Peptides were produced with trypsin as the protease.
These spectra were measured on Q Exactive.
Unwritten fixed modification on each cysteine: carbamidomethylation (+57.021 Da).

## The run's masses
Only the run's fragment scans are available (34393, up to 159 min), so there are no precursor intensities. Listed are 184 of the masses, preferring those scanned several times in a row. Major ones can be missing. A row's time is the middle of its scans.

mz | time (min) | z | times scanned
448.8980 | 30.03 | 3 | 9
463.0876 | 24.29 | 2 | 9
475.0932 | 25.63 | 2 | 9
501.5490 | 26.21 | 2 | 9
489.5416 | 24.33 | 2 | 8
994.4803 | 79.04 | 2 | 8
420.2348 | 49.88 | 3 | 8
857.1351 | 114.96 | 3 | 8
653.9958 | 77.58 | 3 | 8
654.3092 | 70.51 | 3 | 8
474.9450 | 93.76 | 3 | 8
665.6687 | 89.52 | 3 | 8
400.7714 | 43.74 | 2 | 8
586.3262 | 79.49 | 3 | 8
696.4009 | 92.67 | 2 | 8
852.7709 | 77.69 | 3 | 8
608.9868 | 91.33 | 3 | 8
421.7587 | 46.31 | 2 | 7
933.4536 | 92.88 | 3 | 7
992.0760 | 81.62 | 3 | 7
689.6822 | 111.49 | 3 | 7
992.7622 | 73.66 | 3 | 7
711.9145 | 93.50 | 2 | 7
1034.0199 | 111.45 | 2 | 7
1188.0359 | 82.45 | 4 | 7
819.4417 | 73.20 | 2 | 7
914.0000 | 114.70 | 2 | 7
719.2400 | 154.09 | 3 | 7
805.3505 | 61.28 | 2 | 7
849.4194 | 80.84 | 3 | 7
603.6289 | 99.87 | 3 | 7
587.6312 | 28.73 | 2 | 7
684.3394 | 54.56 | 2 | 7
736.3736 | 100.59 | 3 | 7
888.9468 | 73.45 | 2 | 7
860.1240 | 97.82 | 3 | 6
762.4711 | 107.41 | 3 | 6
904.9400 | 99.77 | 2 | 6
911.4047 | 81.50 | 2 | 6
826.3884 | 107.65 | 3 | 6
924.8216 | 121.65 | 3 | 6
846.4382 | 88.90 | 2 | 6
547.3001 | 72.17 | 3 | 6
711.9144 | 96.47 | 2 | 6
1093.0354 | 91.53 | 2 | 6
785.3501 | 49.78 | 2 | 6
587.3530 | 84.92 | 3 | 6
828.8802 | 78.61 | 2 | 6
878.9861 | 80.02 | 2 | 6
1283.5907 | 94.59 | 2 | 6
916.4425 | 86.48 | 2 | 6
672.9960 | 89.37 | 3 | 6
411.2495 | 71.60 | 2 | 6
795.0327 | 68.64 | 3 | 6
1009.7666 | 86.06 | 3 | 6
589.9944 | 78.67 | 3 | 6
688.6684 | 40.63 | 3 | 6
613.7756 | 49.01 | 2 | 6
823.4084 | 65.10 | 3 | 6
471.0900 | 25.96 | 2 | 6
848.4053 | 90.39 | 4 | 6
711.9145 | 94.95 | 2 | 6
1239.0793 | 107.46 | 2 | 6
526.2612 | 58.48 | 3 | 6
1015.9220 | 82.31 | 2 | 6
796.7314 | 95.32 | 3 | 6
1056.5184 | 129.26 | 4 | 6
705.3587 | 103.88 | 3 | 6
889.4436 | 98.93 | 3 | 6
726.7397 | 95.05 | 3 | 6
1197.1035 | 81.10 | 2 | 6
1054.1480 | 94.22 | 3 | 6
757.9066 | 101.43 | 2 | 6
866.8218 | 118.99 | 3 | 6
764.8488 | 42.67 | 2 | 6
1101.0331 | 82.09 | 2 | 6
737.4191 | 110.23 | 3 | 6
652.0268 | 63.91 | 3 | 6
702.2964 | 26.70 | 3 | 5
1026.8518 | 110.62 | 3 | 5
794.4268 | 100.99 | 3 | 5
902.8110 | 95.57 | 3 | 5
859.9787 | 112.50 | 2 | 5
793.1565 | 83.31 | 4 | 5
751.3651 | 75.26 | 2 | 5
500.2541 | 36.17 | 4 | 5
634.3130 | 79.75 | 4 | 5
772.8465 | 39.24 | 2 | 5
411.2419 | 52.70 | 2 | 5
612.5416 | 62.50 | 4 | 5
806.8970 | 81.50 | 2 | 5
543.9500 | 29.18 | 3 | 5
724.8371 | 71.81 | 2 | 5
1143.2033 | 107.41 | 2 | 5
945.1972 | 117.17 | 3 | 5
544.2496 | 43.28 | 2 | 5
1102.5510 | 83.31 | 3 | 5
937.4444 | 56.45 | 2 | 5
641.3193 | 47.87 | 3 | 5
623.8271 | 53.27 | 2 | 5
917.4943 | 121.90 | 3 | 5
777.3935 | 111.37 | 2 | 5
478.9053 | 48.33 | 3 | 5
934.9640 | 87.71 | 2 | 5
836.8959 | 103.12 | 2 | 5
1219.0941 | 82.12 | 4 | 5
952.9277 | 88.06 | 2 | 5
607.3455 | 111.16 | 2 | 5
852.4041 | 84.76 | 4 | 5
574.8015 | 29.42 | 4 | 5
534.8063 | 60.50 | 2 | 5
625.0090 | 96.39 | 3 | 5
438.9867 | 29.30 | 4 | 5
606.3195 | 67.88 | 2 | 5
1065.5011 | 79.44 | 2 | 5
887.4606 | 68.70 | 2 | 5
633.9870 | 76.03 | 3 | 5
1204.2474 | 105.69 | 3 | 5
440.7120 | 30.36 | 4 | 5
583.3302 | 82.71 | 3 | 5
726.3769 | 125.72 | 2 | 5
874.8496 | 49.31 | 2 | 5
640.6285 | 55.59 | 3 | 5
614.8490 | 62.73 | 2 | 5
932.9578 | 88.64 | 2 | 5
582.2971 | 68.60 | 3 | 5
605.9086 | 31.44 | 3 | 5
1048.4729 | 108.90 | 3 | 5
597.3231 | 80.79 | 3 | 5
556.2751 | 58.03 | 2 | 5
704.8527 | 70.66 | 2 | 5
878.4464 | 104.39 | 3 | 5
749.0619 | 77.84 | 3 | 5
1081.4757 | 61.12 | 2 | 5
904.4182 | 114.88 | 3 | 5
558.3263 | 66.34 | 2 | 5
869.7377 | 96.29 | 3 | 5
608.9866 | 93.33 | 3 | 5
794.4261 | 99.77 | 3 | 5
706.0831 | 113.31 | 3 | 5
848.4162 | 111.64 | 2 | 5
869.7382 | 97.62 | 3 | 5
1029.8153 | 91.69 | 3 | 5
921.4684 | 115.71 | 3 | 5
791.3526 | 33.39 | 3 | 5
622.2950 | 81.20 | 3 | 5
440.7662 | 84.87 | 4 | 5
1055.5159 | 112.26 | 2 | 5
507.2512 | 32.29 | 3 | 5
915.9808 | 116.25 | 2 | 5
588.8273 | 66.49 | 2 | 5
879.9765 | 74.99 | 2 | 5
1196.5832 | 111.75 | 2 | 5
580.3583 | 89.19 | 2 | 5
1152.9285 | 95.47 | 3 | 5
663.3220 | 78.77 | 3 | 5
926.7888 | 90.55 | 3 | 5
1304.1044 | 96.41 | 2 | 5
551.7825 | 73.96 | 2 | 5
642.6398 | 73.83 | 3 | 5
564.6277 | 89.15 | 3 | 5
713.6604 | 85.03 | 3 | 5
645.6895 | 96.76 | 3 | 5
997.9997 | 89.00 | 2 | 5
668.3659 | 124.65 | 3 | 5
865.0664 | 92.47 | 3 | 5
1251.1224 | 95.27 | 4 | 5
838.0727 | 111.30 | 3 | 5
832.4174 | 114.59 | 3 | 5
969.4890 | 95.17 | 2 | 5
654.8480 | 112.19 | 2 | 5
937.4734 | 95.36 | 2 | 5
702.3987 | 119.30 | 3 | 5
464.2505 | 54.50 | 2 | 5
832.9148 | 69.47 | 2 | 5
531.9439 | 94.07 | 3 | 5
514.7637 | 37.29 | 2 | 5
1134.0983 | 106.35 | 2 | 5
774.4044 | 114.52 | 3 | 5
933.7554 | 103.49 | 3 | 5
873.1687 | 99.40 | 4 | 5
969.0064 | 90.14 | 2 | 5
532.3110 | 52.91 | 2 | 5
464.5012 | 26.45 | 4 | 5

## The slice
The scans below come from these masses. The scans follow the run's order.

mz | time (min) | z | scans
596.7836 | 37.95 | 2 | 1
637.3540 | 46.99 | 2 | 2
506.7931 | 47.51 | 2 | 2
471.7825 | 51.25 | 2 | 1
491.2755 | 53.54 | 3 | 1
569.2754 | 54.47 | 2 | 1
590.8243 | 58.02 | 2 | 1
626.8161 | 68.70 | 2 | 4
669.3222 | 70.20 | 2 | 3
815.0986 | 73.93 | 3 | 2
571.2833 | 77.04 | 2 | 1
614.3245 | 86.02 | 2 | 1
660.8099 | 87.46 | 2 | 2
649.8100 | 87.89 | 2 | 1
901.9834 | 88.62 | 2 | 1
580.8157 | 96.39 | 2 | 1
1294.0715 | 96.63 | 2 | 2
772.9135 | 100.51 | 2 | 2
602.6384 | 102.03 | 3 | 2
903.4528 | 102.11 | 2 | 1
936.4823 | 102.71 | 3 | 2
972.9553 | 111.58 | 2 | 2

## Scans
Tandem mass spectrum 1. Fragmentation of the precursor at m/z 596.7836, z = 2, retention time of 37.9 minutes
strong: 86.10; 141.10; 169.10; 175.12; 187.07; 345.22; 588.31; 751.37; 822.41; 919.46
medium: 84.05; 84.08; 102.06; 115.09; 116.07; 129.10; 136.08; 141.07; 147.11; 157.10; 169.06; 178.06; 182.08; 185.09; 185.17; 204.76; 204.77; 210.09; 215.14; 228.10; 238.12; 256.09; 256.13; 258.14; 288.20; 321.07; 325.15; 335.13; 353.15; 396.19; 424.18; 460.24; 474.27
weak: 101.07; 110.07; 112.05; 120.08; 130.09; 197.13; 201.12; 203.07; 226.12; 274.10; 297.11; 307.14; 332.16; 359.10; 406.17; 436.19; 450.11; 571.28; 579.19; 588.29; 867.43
Proposed sequence: EGSPAYNEGLR
P(correct): 0.99
Fragment ions: {"751.37": "y6", "86.10": "immonium L/I", "822.41": "y7", "919.46": "y8", "588.31": "y5", "141.10": "internal PA-CO", "169.10": "internal PA", "345.22": "y3", "175.12": "y1", "187.07": "b2", "353.15": "b4-H2O", "136.08": "immonium Y", "256.09": "b3-H2O", "102.06": "a1", "169.06": "b2-H2O", "238.12": "internal SPA-H2O", "460.24": "y8 2+", "84.05": "immonium E-H2O", "474.27": "y4", "185.09": "internal SP", "424.18": "b5-H2O", "157.10": "internal SP-CO", "288.20": "y2", "256.13": "internal SPA", "332.16": "internal PAY", "274.10": "b3", "571.28": "y5-NH3"}

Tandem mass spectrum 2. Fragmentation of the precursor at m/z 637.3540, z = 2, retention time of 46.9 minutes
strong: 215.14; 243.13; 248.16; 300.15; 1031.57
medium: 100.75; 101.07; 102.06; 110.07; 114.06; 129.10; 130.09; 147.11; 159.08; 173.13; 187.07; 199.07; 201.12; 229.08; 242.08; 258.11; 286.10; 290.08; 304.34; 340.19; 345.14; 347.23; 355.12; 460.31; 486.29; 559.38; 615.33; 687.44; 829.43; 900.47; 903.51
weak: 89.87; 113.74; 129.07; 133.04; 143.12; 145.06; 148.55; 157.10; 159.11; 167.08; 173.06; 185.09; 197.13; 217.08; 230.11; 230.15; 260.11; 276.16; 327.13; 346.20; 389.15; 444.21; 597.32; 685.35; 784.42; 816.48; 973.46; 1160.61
Proposed sequence: LEGASEQVLVTK
P(correct): 0.99
Fragment ions: {"215.14": "a2", "243.13": "b2", "1031.57": "y10", "300.15": "b3", "248.16": "y2", "147.11": "y1", "460.31": "y4", "903.51": "y8", "102.06": "immonium E", "129.10": "y1-H2O", "187.07": "internal EG", "159.08": "internal AS", "347.23": "y3", "201.12": "internal VT", "101.07": "immonium Q", "687.44": "y6", "559.38": "y5", "345.14": "internal SEQ", "130.09": "y1-NH3", "173.13": "internal VT-CO", "199.07": "internal SE-H2O", "258.11": "internal EQ", "327.13": "internal SEQ-H2O", "444.21": "internal SEQV", "1160.61": "y11", "217.08": "internal SE", "230.11": "internal EQ-CO", "230.15": "y2-H2O", "816.48": "y7", "129.07": "internal GA"}

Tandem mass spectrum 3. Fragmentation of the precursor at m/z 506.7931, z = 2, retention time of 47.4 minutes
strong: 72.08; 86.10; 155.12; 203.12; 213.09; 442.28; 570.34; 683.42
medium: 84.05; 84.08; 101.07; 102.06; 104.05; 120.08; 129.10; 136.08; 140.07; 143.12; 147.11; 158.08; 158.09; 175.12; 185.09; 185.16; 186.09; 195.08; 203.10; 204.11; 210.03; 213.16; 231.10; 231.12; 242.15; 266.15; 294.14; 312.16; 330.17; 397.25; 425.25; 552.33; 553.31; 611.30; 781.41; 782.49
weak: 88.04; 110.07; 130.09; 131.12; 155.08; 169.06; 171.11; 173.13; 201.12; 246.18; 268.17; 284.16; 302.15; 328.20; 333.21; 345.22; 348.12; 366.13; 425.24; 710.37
Proposed sequence: ETVLQPGLR
P(correct): 0.99
Fragment ions: {"442.28": "y4", "86.10": "immonium L/I", "72.08": "immonium V", "683.42": "y6", "213.09": "b2-H2O", "570.34": "y5", "782.49": "y7", "312.16": "b3-H2O", "175.12": "y1", "102.06": "a1", "425.25": "y4-NH3", "84.05": "immonium E-H2O", "242.15": "internal LQ", "231.10": "b2", "203.10": "a2", "101.07": "immonium Q", "553.31": "y5-NH3", "158.09": "y1-NH3", "185.16": "internal VL-CO", "143.12": "internal GL-CO", "330.17": "b3", "213.16": "internal VL", "173.13": "internal TV-CO", "201.12": "internal TV", "345.22": "y3", "171.11": "internal GL", "268.17": "internal PGL", "155.08": "internal PG", "425.24": "b4-H2O", "328.20": "y3-NH3"}

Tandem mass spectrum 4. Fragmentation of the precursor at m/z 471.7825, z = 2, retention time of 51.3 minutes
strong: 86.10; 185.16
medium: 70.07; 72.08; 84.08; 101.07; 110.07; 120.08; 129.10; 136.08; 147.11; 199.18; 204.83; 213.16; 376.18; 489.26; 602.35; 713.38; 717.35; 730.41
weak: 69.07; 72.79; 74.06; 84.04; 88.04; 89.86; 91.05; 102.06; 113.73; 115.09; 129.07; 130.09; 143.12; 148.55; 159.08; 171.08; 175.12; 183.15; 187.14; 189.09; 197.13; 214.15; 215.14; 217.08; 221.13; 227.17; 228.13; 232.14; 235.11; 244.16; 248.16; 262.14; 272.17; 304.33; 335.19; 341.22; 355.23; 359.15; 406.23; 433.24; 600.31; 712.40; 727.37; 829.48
Proposed sequence: IVQLLNDK
P(correct): 0.90
Fragment ions: {"86.10": "immonium L/I", "185.16": "a2", "72.08": "immonium V", "129.10": "y1-H2O", "147.11": "y1", "213.16": "b2", "84.08": "immonium K-NH3", "101.07": "immonium Q", "713.38": "y6-NH3", "730.41": "y6", "376.18": "y3", "602.35": "y5", "489.26": "y4", "199.18": "internal LL-CO", "84.04": "immonium Q-NH3", "130.09": "y1-NH3", "88.04": "immonium D", "228.13": "internal VQ", "341.22": "b3", "227.17": "internal LL", "262.14": "y2", "355.23": "internal QLL", "829.48": "y7", "712.40": "y6-H2O", "359.15": "y3-NH3"}

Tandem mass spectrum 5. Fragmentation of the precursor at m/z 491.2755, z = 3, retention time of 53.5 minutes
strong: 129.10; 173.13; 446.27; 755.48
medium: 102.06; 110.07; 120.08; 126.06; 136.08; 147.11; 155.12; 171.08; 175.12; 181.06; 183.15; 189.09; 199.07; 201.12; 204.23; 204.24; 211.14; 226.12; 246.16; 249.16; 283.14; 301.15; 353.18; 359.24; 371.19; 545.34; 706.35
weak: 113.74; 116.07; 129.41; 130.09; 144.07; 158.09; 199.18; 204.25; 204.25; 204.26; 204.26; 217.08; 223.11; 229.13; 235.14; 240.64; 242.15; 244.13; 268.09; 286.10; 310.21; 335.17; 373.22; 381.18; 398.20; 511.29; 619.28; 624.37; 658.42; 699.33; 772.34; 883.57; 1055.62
Proposed sequence: ESSIGDKPLVSIAR
P(correct): 0.99
Fragment ions: {"755.48": "y7", "446.27": "y4", "175.12": "y1", "545.34": "y5", "102.06": "a1", "246.16": "y2", "199.07": "b2-H2O", "359.24": "y3", "301.15": "internal GDK", "189.09": "a2", "158.09": "y1-NH3", "658.42": "y6", "229.13": "y2-NH3", "286.10": "b3-H2O", "1055.62": "y10", "310.21": "internal PLV", "217.08": "b2", "398.20": "internal GDKP", "699.33": "b7-H2O", "883.57": "y8"}

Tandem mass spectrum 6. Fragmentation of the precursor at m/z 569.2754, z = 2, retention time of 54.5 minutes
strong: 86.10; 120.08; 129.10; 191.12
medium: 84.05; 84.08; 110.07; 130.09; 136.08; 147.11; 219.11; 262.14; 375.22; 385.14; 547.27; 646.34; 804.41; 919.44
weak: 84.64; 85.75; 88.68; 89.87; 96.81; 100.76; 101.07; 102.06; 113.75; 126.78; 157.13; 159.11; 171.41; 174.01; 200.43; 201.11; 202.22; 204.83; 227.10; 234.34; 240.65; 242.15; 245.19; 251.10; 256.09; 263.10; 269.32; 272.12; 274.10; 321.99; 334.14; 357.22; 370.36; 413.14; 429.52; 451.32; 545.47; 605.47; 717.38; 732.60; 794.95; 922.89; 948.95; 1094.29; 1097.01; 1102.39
Proposed sequence: AFDSAVGDLDK
P(correct): 0.99
Fragment ions: {"120.08": "immonium F", "191.12": "a2", "86.10": "immonium L/I", "129.10": "y1-H2O", "219.11": "b2", "919.44": "y9", "646.34": "y6", "547.27": "y5", "804.41": "y8", "147.11": "y1", "84.08": "immonium K-NH3", "262.14": "y2", "130.09": "y1-NH3", "375.22": "y3", "272.12": "internal VGD", "334.14": "b3", "263.10": "internal FD", "256.09": "internal DSA-H2O", "717.38": "y7", "274.10": "internal DSA", "357.22": "y3-H2O"}

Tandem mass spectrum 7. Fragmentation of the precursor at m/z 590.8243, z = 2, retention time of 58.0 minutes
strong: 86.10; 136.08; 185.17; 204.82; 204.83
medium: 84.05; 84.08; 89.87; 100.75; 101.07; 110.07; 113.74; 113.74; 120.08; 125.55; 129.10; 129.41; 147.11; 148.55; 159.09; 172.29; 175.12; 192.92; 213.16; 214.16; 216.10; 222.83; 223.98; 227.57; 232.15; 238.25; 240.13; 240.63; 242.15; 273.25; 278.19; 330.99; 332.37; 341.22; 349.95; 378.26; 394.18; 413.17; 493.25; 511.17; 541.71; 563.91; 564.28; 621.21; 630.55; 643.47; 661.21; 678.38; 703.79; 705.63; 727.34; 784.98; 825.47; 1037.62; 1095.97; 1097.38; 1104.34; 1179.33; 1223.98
Proposed sequence: LVQLYAVCSK
P(correct): 0.99
Fragment ions: {"86.10": "immonium L/I", "185.17": "a2", "136.08": "immonium Y", "101.07": "immonium Q", "129.10": "y1-H2O", "394.18": "y3", "213.16": "b2", "84.05": "immonium Q-NH3", "727.34": "y6", "493.25": "y4", "564.28": "y5", "341.22": "b3", "84.08": "immonium K-NH3", "147.11": "y1"}

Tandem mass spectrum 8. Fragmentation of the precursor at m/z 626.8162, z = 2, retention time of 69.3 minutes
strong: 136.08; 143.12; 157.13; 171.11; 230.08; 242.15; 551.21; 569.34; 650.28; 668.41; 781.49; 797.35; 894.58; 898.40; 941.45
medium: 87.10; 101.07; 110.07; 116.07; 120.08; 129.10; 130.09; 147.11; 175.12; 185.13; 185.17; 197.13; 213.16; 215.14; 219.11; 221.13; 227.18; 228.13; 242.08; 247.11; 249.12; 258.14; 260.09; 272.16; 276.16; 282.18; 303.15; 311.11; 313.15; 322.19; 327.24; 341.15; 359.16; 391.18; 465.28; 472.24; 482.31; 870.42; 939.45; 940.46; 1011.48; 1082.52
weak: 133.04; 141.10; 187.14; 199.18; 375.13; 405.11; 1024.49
Proposed sequence: GLAITFVCDEK
P(correct): 0.99
Fragment ions: {"171.11": "b2", "242.15": "b3", "143.12": "a2", "898.40": "y7", "157.13": "internal LA-CO", "797.35": "y6", "551.21": "y4", "650.28": "y5", "120.08": "immonium F", "197.13": "internal IT-H2O", "185.13": "internal LA", "1011.48": "y8", "129.10": "y1-H2O", "147.11": "y1", "258.14": "y2-H2O", "276.16": "y2", "249.12": "internal TF", "1082.52": "y9", "215.14": "internal IT", "391.18": "y3", "221.13": "internal TF-CO", "130.09": "y1-NH3", "375.13": "internal VCD", "405.11": "internal CDE", "133.04": "immonium C(cam)", "187.14": "internal IT-CO"}

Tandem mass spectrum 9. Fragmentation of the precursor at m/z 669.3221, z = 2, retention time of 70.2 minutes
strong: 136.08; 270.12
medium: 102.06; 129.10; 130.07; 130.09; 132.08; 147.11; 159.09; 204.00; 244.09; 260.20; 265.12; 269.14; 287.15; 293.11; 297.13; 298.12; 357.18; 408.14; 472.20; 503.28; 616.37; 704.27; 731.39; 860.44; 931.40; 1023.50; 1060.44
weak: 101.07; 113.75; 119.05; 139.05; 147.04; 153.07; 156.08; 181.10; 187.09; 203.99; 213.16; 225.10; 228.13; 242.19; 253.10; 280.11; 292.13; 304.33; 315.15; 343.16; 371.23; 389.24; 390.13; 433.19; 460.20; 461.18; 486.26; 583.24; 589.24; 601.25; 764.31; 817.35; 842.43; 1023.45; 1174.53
Proposed sequence: QWYEDLNEIK
P(correct): 0.99
Fragment ions: {"136.08": "immonium Y", "147.11": "y1", "1023.50": "y8", "287.15": "a2", "860.44": "y7", "731.39": "y6", "260.20": "y2", "297.13": "b2-H2O", "130.09": "y1-NH3", "129.10": "y1-H2O", "704.27": "b5-H2O", "1060.44": "b8-H2O", "616.37": "y5", "293.11": "internal YE", "298.12": "b2-NH3", "102.06": "immonium E", "244.09": "internal NE", "159.09": "immonium W", "472.20": "internal EDLN", "357.18": "internal LNE", "408.14": "internal YED", "265.12": "internal YE-CO", "931.40": "b7-H2O", "503.28": "y4", "101.07": "a1", "842.43": "y7-H2O", "817.35": "b6-H2O", "315.15": "b2", "371.23": "y3-H2O", "486.26": "y4-NH3", "460.20": "b3-H2O", "461.18": "b3-NH3", "589.24": "b4-H2O", "389.24": "y3", "228.13": "internal LN", "242.19": "y2-H2O", "343.16": "internal DLN", "390.13": "internal YED-H2O"}

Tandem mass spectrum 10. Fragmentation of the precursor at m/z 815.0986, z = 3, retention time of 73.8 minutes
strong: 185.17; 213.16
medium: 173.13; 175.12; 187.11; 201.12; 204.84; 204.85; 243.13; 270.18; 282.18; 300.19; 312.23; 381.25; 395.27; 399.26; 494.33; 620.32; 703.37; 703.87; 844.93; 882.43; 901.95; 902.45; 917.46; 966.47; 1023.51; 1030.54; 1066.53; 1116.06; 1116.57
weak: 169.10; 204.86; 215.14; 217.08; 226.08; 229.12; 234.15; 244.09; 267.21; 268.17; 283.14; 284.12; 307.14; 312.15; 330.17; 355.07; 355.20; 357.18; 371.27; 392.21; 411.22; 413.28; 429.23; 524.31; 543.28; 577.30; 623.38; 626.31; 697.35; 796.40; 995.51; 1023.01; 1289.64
Proposed sequence: VIVSIENPADVCVISARPYGQR
P(correct): 0.90
Fragment ions: {"185.17": "a2", "213.16": "b2", "381.25": "b4-H2O", "282.18": "internal IVS-H2O", "844.93": "y15 2+", "312.23": "b3", "175.12": "y1", "620.32": "y5", "703.87": "y12 2+ M+1", "173.13": "internal SI-CO", "399.26": "b4", "1066.53": "y19 2+", "902.45": "y16 2+ M+1", "1116.57": "y20 2+ M+1", "966.47": "y17 2+", "703.37": "y12 2+", "201.12": "internal SI", "300.19": "internal IVS", "187.11": "internal VS", "243.13": "internal IE", "917.46": "y8-NH3", "901.95": "y16 2+", "1023.51": "y18 2+ M+1", "1116.06": "y20 2+", "1030.54": "y9-NH3", "494.33": "b5-H2O", "330.17": "internal SIE", "284.12": "internal PAD", "215.14": "internal IE-CO", "283.14": "internal NPA", "1289.64": "y11-NH3", "1023.01": "y18 2+", "244.09": "internal EN", "169.10": "internal PA", "796.40": "y14 2+", "429.23": "internal VSIE", "226.08": "internal EN-H2O", "312.15": "internal SIE-H2O", "371.27": "a4", "357.18": "internal IEN", "623.38": "b6-H2O", "413.28": "internal IVSI"}

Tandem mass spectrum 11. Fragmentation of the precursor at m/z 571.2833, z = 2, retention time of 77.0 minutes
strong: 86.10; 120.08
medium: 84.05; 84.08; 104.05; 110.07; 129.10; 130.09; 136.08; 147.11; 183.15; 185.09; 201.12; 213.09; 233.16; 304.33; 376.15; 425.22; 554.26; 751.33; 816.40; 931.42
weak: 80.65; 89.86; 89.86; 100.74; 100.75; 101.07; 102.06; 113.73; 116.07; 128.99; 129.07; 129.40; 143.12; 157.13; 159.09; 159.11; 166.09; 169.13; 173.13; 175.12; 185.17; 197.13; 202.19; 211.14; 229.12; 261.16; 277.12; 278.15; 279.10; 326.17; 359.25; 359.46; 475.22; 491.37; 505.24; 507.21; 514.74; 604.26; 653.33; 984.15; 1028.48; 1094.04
Proposed sequence: LPDYVEFMK
P(correct): 0.99
Fragment ions: {"86.10": "immonium L/I", "120.08": "immonium F", "147.11": "y1", "136.08": "immonium Y", "931.42": "y7", "129.10": "y1-H2O", "213.09": "internal PD", "816.40": "y6", "84.08": "immonium K-NH3", "183.15": "a2", "130.09": "y1-NH3", "185.09": "internal PD-CO", "104.05": "immonium M", "201.12": "internal VE-CO", "84.05": "immonium E-H2O", "554.26": "y4", "425.22": "y3", "376.15": "internal PDY", "751.33": "internal PDYVEF", "278.15": "y2", "1028.48": "y8", "653.33": "y5", "211.14": "b2", "514.74": "y8 2+", "229.12": "internal VE", "102.06": "immonium E", "507.21": "internal DYVE", "326.17": "b3", "277.12": "internal EF", "604.26": "internal PDYVE", "279.10": "internal DY", "475.22": "internal PDYV"}

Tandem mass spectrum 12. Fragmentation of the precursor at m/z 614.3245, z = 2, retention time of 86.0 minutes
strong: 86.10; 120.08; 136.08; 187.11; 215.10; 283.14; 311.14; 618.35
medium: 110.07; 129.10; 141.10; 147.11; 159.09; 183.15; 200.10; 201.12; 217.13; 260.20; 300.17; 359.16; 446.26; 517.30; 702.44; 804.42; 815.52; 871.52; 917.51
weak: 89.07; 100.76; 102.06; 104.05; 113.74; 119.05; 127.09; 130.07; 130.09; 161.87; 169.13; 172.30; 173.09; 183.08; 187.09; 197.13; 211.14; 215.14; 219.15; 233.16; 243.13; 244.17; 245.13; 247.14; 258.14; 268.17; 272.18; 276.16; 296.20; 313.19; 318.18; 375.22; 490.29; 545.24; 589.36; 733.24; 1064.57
Proposed sequence: YFLWTAADLK
P(correct): 0.99
Fragment ions: {"136.08": "immonium Y", "283.14": "a2", "120.08": "immonium F", "86.10": "immonium L/I", "311.14": "b2", "618.35": "y6", "260.20": "y2", "147.11": "y1", "804.42": "y7", "129.10": "y1-H2O", "159.09": "immonium W", "917.51": "y8", "359.16": "internal TAAD", "446.26": "y4", "300.17": "internal LW", "517.30": "y5", "130.09": "y1-NH3", "173.09": "internal TA", "375.22": "y3", "272.18": "internal LW-CO", "1064.57": "y9"}

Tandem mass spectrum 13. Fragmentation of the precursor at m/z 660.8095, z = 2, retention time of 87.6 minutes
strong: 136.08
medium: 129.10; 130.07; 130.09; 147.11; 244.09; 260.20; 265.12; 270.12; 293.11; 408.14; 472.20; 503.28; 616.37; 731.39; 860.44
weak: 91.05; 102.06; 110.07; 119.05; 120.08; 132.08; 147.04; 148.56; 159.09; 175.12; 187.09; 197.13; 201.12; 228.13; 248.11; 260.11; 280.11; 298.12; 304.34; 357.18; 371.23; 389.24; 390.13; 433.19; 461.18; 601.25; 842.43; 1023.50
Relative to scan 9, this peptide measures about 17.03 Da lighter. The peaks in common include that scan's y1, y2, y3, y4, y5, y6, y7 and y8. Shifted by that mass: scan 9's b2 to 298.12.
Proposed sequence: [-17.0265]-QWYEDLNEIK
P(correct): 0.99
Fragment ions: {"136.08": "immonium Y", "731.39": "y6", "147.11": "y1", "270.12": "a2", "860.44": "y7", "265.12": "internal YE-CO", "293.11": "internal YE", "260.20": "y2", "408.14": "internal YED", "130.09": "y1-NH3", "129.10": "y1-H2O", "472.20": "internal EDLN", "244.09": "internal NE", "616.37": "y5", "503.28": "y4", "371.23": "y3-H2O", "357.18": "internal LNE", "842.43": "y7-H2O", "1023.50": "y8", "159.09": "immonium W", "461.18": "b3", "433.19": "a3", "102.06": "immonium E", "298.12": "b2", "389.24": "y3", "390.13": "internal YED-H2O", "280.11": "b2-H2O", "228.13": "internal LN"}

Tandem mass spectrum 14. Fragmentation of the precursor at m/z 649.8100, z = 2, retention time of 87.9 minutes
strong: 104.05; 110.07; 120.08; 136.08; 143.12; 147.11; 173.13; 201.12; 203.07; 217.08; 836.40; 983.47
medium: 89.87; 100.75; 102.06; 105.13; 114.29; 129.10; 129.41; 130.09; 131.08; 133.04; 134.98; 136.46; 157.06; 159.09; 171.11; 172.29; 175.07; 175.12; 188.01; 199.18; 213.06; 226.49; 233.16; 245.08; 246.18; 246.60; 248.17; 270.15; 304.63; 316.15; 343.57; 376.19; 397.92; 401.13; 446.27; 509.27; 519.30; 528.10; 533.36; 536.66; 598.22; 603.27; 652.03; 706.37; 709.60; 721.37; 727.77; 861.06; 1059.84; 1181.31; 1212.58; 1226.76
Proposed sequence: SDIFDAMCLVK
P(correct): 0.99
Fragment ions: {"120.08": "immonium F", "983.47": "y8", "147.11": "y1", "203.07": "b2", "104.05": "immonium M", "836.40": "y7", "316.15": "b3", "129.10": "y1-H2O", "721.37": "y6", "175.07": "a2", "130.09": "y1-NH3", "519.30": "y4", "246.18": "y2", "133.04": "immonium C(cam)", "376.19": "internal DIF"}

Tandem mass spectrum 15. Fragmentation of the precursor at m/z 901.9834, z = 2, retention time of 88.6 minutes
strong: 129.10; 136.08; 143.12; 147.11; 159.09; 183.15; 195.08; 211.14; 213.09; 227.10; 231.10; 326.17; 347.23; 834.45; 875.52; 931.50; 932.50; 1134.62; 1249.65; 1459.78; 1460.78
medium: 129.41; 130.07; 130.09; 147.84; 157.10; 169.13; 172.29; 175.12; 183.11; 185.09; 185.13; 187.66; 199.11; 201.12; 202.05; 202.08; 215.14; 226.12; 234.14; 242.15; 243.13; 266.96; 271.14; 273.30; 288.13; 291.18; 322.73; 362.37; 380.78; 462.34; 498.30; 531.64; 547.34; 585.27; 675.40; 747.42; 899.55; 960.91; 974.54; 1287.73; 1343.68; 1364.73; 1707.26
Proposed sequence: ETIPLDCVSLQTVLSK
P(correct): 0.99
Fragment ions: {"213.09": "b2-H2O", "326.17": "b3-H2O", "1249.65": "y11", "875.52": "y8", "1460.78": "y13 M+1", "231.10": "b2", "347.23": "y3", "129.10": "y1-H2O", "1459.78": "y13", "1134.62": "y10", "147.11": "y1", "234.14": "y2", "675.40": "y6", "585.27": "internal PLDCV", "547.34": "y5", "130.09": "y1-NH3"}

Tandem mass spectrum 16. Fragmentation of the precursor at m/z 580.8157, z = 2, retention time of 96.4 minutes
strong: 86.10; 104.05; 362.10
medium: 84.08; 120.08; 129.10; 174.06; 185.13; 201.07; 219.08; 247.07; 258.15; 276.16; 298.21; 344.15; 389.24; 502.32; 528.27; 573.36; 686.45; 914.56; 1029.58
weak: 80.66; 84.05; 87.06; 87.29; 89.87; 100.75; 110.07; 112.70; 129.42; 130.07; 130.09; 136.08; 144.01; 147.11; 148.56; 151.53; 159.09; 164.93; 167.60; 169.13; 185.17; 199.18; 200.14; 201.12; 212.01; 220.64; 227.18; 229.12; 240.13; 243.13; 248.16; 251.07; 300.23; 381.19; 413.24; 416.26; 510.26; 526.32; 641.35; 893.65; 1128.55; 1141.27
Proposed sequence: MDDLLALLEK
P(correct): 0.99
Fragment ions: {"104.05": "immonium M", "86.10": "immonium L/I", "362.10": "b3", "219.08": "a2", "247.07": "b2", "573.36": "y5", "129.10": "y1-H2O", "686.45": "y6", "276.16": "y2", "258.15": "y2-H2O", "389.24": "y3", "914.56": "y8", "502.32": "y4", "185.13": "internal LA", "84.08": "immonium K-NH3", "298.21": "internal LLA", "1029.58": "y9", "344.15": "internal DDL", "413.24": "internal DLLA", "147.11": "y1", "201.12": "internal DL-CO", "130.09": "y1-NH3", "227.18": "internal LL", "229.12": "internal DL", "84.05": "immonium E-H2O", "243.13": "internal LE", "199.18": "internal LL-CO"}

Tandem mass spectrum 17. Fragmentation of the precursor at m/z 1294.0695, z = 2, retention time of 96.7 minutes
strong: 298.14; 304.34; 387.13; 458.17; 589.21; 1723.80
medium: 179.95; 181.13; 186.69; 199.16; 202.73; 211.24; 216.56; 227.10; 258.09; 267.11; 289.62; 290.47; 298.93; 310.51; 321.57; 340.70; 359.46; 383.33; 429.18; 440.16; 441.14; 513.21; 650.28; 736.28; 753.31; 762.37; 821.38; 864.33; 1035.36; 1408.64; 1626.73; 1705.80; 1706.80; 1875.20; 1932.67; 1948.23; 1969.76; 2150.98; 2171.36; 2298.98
Proposed sequence: CPEAMFQPAFLGMESAGIHETTY
P(correct): 0.90
Fragment ions: {"387.13": "b3", "458.17": "b4", "589.21": "b5", "1723.80": "y16", "298.14": "internal PEA", "258.09": "b2", "650.28": "y5", "864.33": "b7", "267.11": "internal HE", "736.28": "b6", "429.18": "internal PEAM", "227.10": "internal PE", "1626.73": "y15", "440.16": "b4-H2O", "1408.64": "y13"}

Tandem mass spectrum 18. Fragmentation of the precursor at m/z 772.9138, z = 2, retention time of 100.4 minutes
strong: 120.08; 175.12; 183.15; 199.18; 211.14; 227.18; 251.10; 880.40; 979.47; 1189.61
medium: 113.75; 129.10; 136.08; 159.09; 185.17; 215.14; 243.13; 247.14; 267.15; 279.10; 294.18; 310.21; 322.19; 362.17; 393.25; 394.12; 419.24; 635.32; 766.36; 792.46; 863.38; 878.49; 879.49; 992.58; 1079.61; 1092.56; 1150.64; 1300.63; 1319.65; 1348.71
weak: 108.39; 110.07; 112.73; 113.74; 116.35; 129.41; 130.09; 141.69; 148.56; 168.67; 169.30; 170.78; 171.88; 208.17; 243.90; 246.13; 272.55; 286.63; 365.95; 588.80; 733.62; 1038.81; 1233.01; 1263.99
Proposed sequence: LLEPLVNMTDMLR
P(correct): 0.99
Fragment ions: {"199.18": "a2", "880.40": "y7", "227.18": "b2", "1189.61": "y10", "183.15": "internal PL-CO", "211.14": "internal PL", "979.47": "y8", "175.12": "y1", "635.32": "y5", "419.24": "y3", "243.13": "internal LE", "766.36": "y6", "1092.56": "y9", "863.38": "y7-NH3", "310.21": "internal PLV", "215.14": "internal LE-CO", "1300.63": "y11-H2O"}

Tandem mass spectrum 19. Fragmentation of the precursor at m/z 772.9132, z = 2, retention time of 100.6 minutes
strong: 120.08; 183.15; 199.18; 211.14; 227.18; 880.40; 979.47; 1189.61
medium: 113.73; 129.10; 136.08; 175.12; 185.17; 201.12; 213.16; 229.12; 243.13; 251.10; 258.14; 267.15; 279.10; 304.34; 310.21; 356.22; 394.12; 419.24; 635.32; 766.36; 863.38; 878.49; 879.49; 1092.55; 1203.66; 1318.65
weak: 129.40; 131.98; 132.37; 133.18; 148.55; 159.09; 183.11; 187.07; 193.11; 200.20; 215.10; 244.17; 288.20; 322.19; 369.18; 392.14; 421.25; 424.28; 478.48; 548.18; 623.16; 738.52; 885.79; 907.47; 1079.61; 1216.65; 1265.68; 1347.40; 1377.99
The same precursor as scan 18 and at about the same time. The peaks in common include scan 18's y1, y3, y5, y6, y7, y8, y9 and y10.
Proposed sequence: LLEPLVNMTDMLR
P(correct): 0.99
Fragment ions: {"199.18": "a2", "1189.61": "y10", "880.40": "y7", "227.18": "b2", "211.14": "internal PL", "183.15": "internal PL-CO", "979.47": "y8", "766.36": "y6", "635.32": "y5", "419.24": "y3", "175.12": "y1", "1092.55": "y9", "310.21": "internal PLV", "185.17": "internal LV-CO", "356.22": "b3", "243.13": "internal LE", "1318.65": "y11", "863.38": "y7-NH3", "213.16": "internal LV", "288.20": "y2"}

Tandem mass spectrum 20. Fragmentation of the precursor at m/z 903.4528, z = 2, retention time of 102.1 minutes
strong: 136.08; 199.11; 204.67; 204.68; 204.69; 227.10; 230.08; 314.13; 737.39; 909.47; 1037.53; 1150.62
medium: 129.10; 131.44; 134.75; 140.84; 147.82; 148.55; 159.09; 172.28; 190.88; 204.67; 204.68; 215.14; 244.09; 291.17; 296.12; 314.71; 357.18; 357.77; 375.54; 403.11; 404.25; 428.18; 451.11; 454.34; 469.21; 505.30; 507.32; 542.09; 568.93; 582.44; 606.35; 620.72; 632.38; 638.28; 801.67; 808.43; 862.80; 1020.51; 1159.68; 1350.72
Proposed sequence: DNPESLIQTAMTTLGSK
P(correct): 0.99
Fragment ions: {"1150.62": "y11", "1037.53": "y10", "230.08": "b2", "314.13": "internal PES", "909.47": "y9", "737.39": "y7", "1350.72": "y13", "505.30": "y5", "296.12": "internal PES-H2O", "404.25": "y4", "606.35": "y6", "808.43": "y8", "1020.51": "y10-NH3", "291.17": "y3", "638.28": "b6-H2O", "428.18": "internal NPES", "129.10": "y1-H2O"}

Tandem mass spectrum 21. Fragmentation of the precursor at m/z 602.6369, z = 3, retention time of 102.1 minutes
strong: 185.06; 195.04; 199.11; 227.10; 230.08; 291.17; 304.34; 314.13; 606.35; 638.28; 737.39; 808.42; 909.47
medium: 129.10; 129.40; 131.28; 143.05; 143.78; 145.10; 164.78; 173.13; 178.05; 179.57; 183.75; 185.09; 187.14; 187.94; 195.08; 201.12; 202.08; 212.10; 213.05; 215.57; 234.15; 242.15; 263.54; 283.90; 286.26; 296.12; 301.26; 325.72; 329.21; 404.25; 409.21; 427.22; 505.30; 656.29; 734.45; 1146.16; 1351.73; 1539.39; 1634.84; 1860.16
The same neutral mass as scan 20, at another charge and at about the same time. Shared peaks include scan 20's b2, y3, y4, y5, y6, y7, y8 and y9.
Proposed sequence: DNPESLIQTAMTTLGSK
P(correct): 0.99
Fragment ions: {"606.35": "y6", "230.08": "b2", "737.39": "y7", "227.10": "internal PE", "291.17": "y3", "808.42": "y8", "314.13": "internal PES", "909.47": "y9", "638.28": "b6-H2O", "199.11": "internal PE-CO", "202.08": "a2", "505.30": "y5", "427.22": "internal PESL", "129.10": "y1-H2O", "212.10": "internal NP", "201.12": "internal SL", "404.25": "y4", "213.05": "b2-NH3", "242.15": "internal IQ", "296.12": "internal PES-H2O", "173.13": "internal SL-CO", "656.29": "b6", "234.15": "y2"}

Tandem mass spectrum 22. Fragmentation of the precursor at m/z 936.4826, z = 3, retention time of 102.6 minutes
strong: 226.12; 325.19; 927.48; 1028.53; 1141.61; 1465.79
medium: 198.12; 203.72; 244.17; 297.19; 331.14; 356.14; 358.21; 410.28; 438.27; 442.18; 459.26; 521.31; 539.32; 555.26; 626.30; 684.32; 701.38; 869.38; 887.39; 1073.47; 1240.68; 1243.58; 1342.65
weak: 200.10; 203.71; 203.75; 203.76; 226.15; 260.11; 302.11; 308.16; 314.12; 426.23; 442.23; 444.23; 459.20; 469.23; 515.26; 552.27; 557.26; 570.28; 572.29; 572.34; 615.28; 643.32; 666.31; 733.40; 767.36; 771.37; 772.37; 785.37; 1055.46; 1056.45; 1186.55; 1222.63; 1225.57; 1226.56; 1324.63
Proposed sequence: unassigned

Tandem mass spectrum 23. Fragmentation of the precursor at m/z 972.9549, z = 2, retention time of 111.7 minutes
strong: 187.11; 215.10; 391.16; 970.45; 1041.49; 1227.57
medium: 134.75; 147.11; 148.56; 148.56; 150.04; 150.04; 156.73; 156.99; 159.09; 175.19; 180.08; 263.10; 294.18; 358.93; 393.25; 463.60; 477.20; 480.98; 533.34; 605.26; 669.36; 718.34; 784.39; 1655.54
Proposed sequence: DVFDQIWAADDFEVFK
P(correct): 0.99
Fragment ions: {"215.10": "b2", "1227.57": "y10", "187.11": "a2", "1041.49": "y9", "391.16": "internal FDQ", "970.45": "y8", "159.09": "immonium W", "263.10": "internal FD", "393.25": "y3", "718.34": "b6", "294.18": "y2", "669.36": "y5", "477.20": "b4", "147.11": "y1", "605.26": "b5", "784.39": "y6"}

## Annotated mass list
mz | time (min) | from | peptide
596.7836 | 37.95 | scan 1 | EGSPAYNEGLR
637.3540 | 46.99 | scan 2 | LEGASEQVLVTK
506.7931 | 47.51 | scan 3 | ETVLQPGLR
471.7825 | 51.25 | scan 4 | IVQLLNDK
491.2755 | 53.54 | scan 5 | ESSIGDKPLVSIAR
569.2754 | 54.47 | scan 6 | AFDSAVGDLDK
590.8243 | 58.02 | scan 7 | LVQLYAVCSK
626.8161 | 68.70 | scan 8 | GLAITFVCDEK
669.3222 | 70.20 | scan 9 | QWYEDLNEIK
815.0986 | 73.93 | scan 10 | VIVSIENPADVCVISARPYGQR
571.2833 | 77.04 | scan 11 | LPDYVEFMK
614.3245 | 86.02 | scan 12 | YFLWTAADLK
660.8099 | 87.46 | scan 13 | [-17.0265]-QWYEDLNEIK
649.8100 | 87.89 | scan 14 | SDIFDAMCLVK
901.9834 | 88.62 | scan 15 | ETIPLDCVSLQTVLSK
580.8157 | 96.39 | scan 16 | MDDLLALLEK
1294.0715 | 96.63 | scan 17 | CPEAMFQPAFLGMESAGIHETTY
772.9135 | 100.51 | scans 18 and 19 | LLEPLVNMTDMLR
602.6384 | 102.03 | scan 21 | DNPESLIQTAMTTLGSK
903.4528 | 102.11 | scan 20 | DNPESLIQTAMTTLGSK
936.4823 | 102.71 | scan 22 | unknown
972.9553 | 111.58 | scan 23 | DVFDQIWAADDFEVFK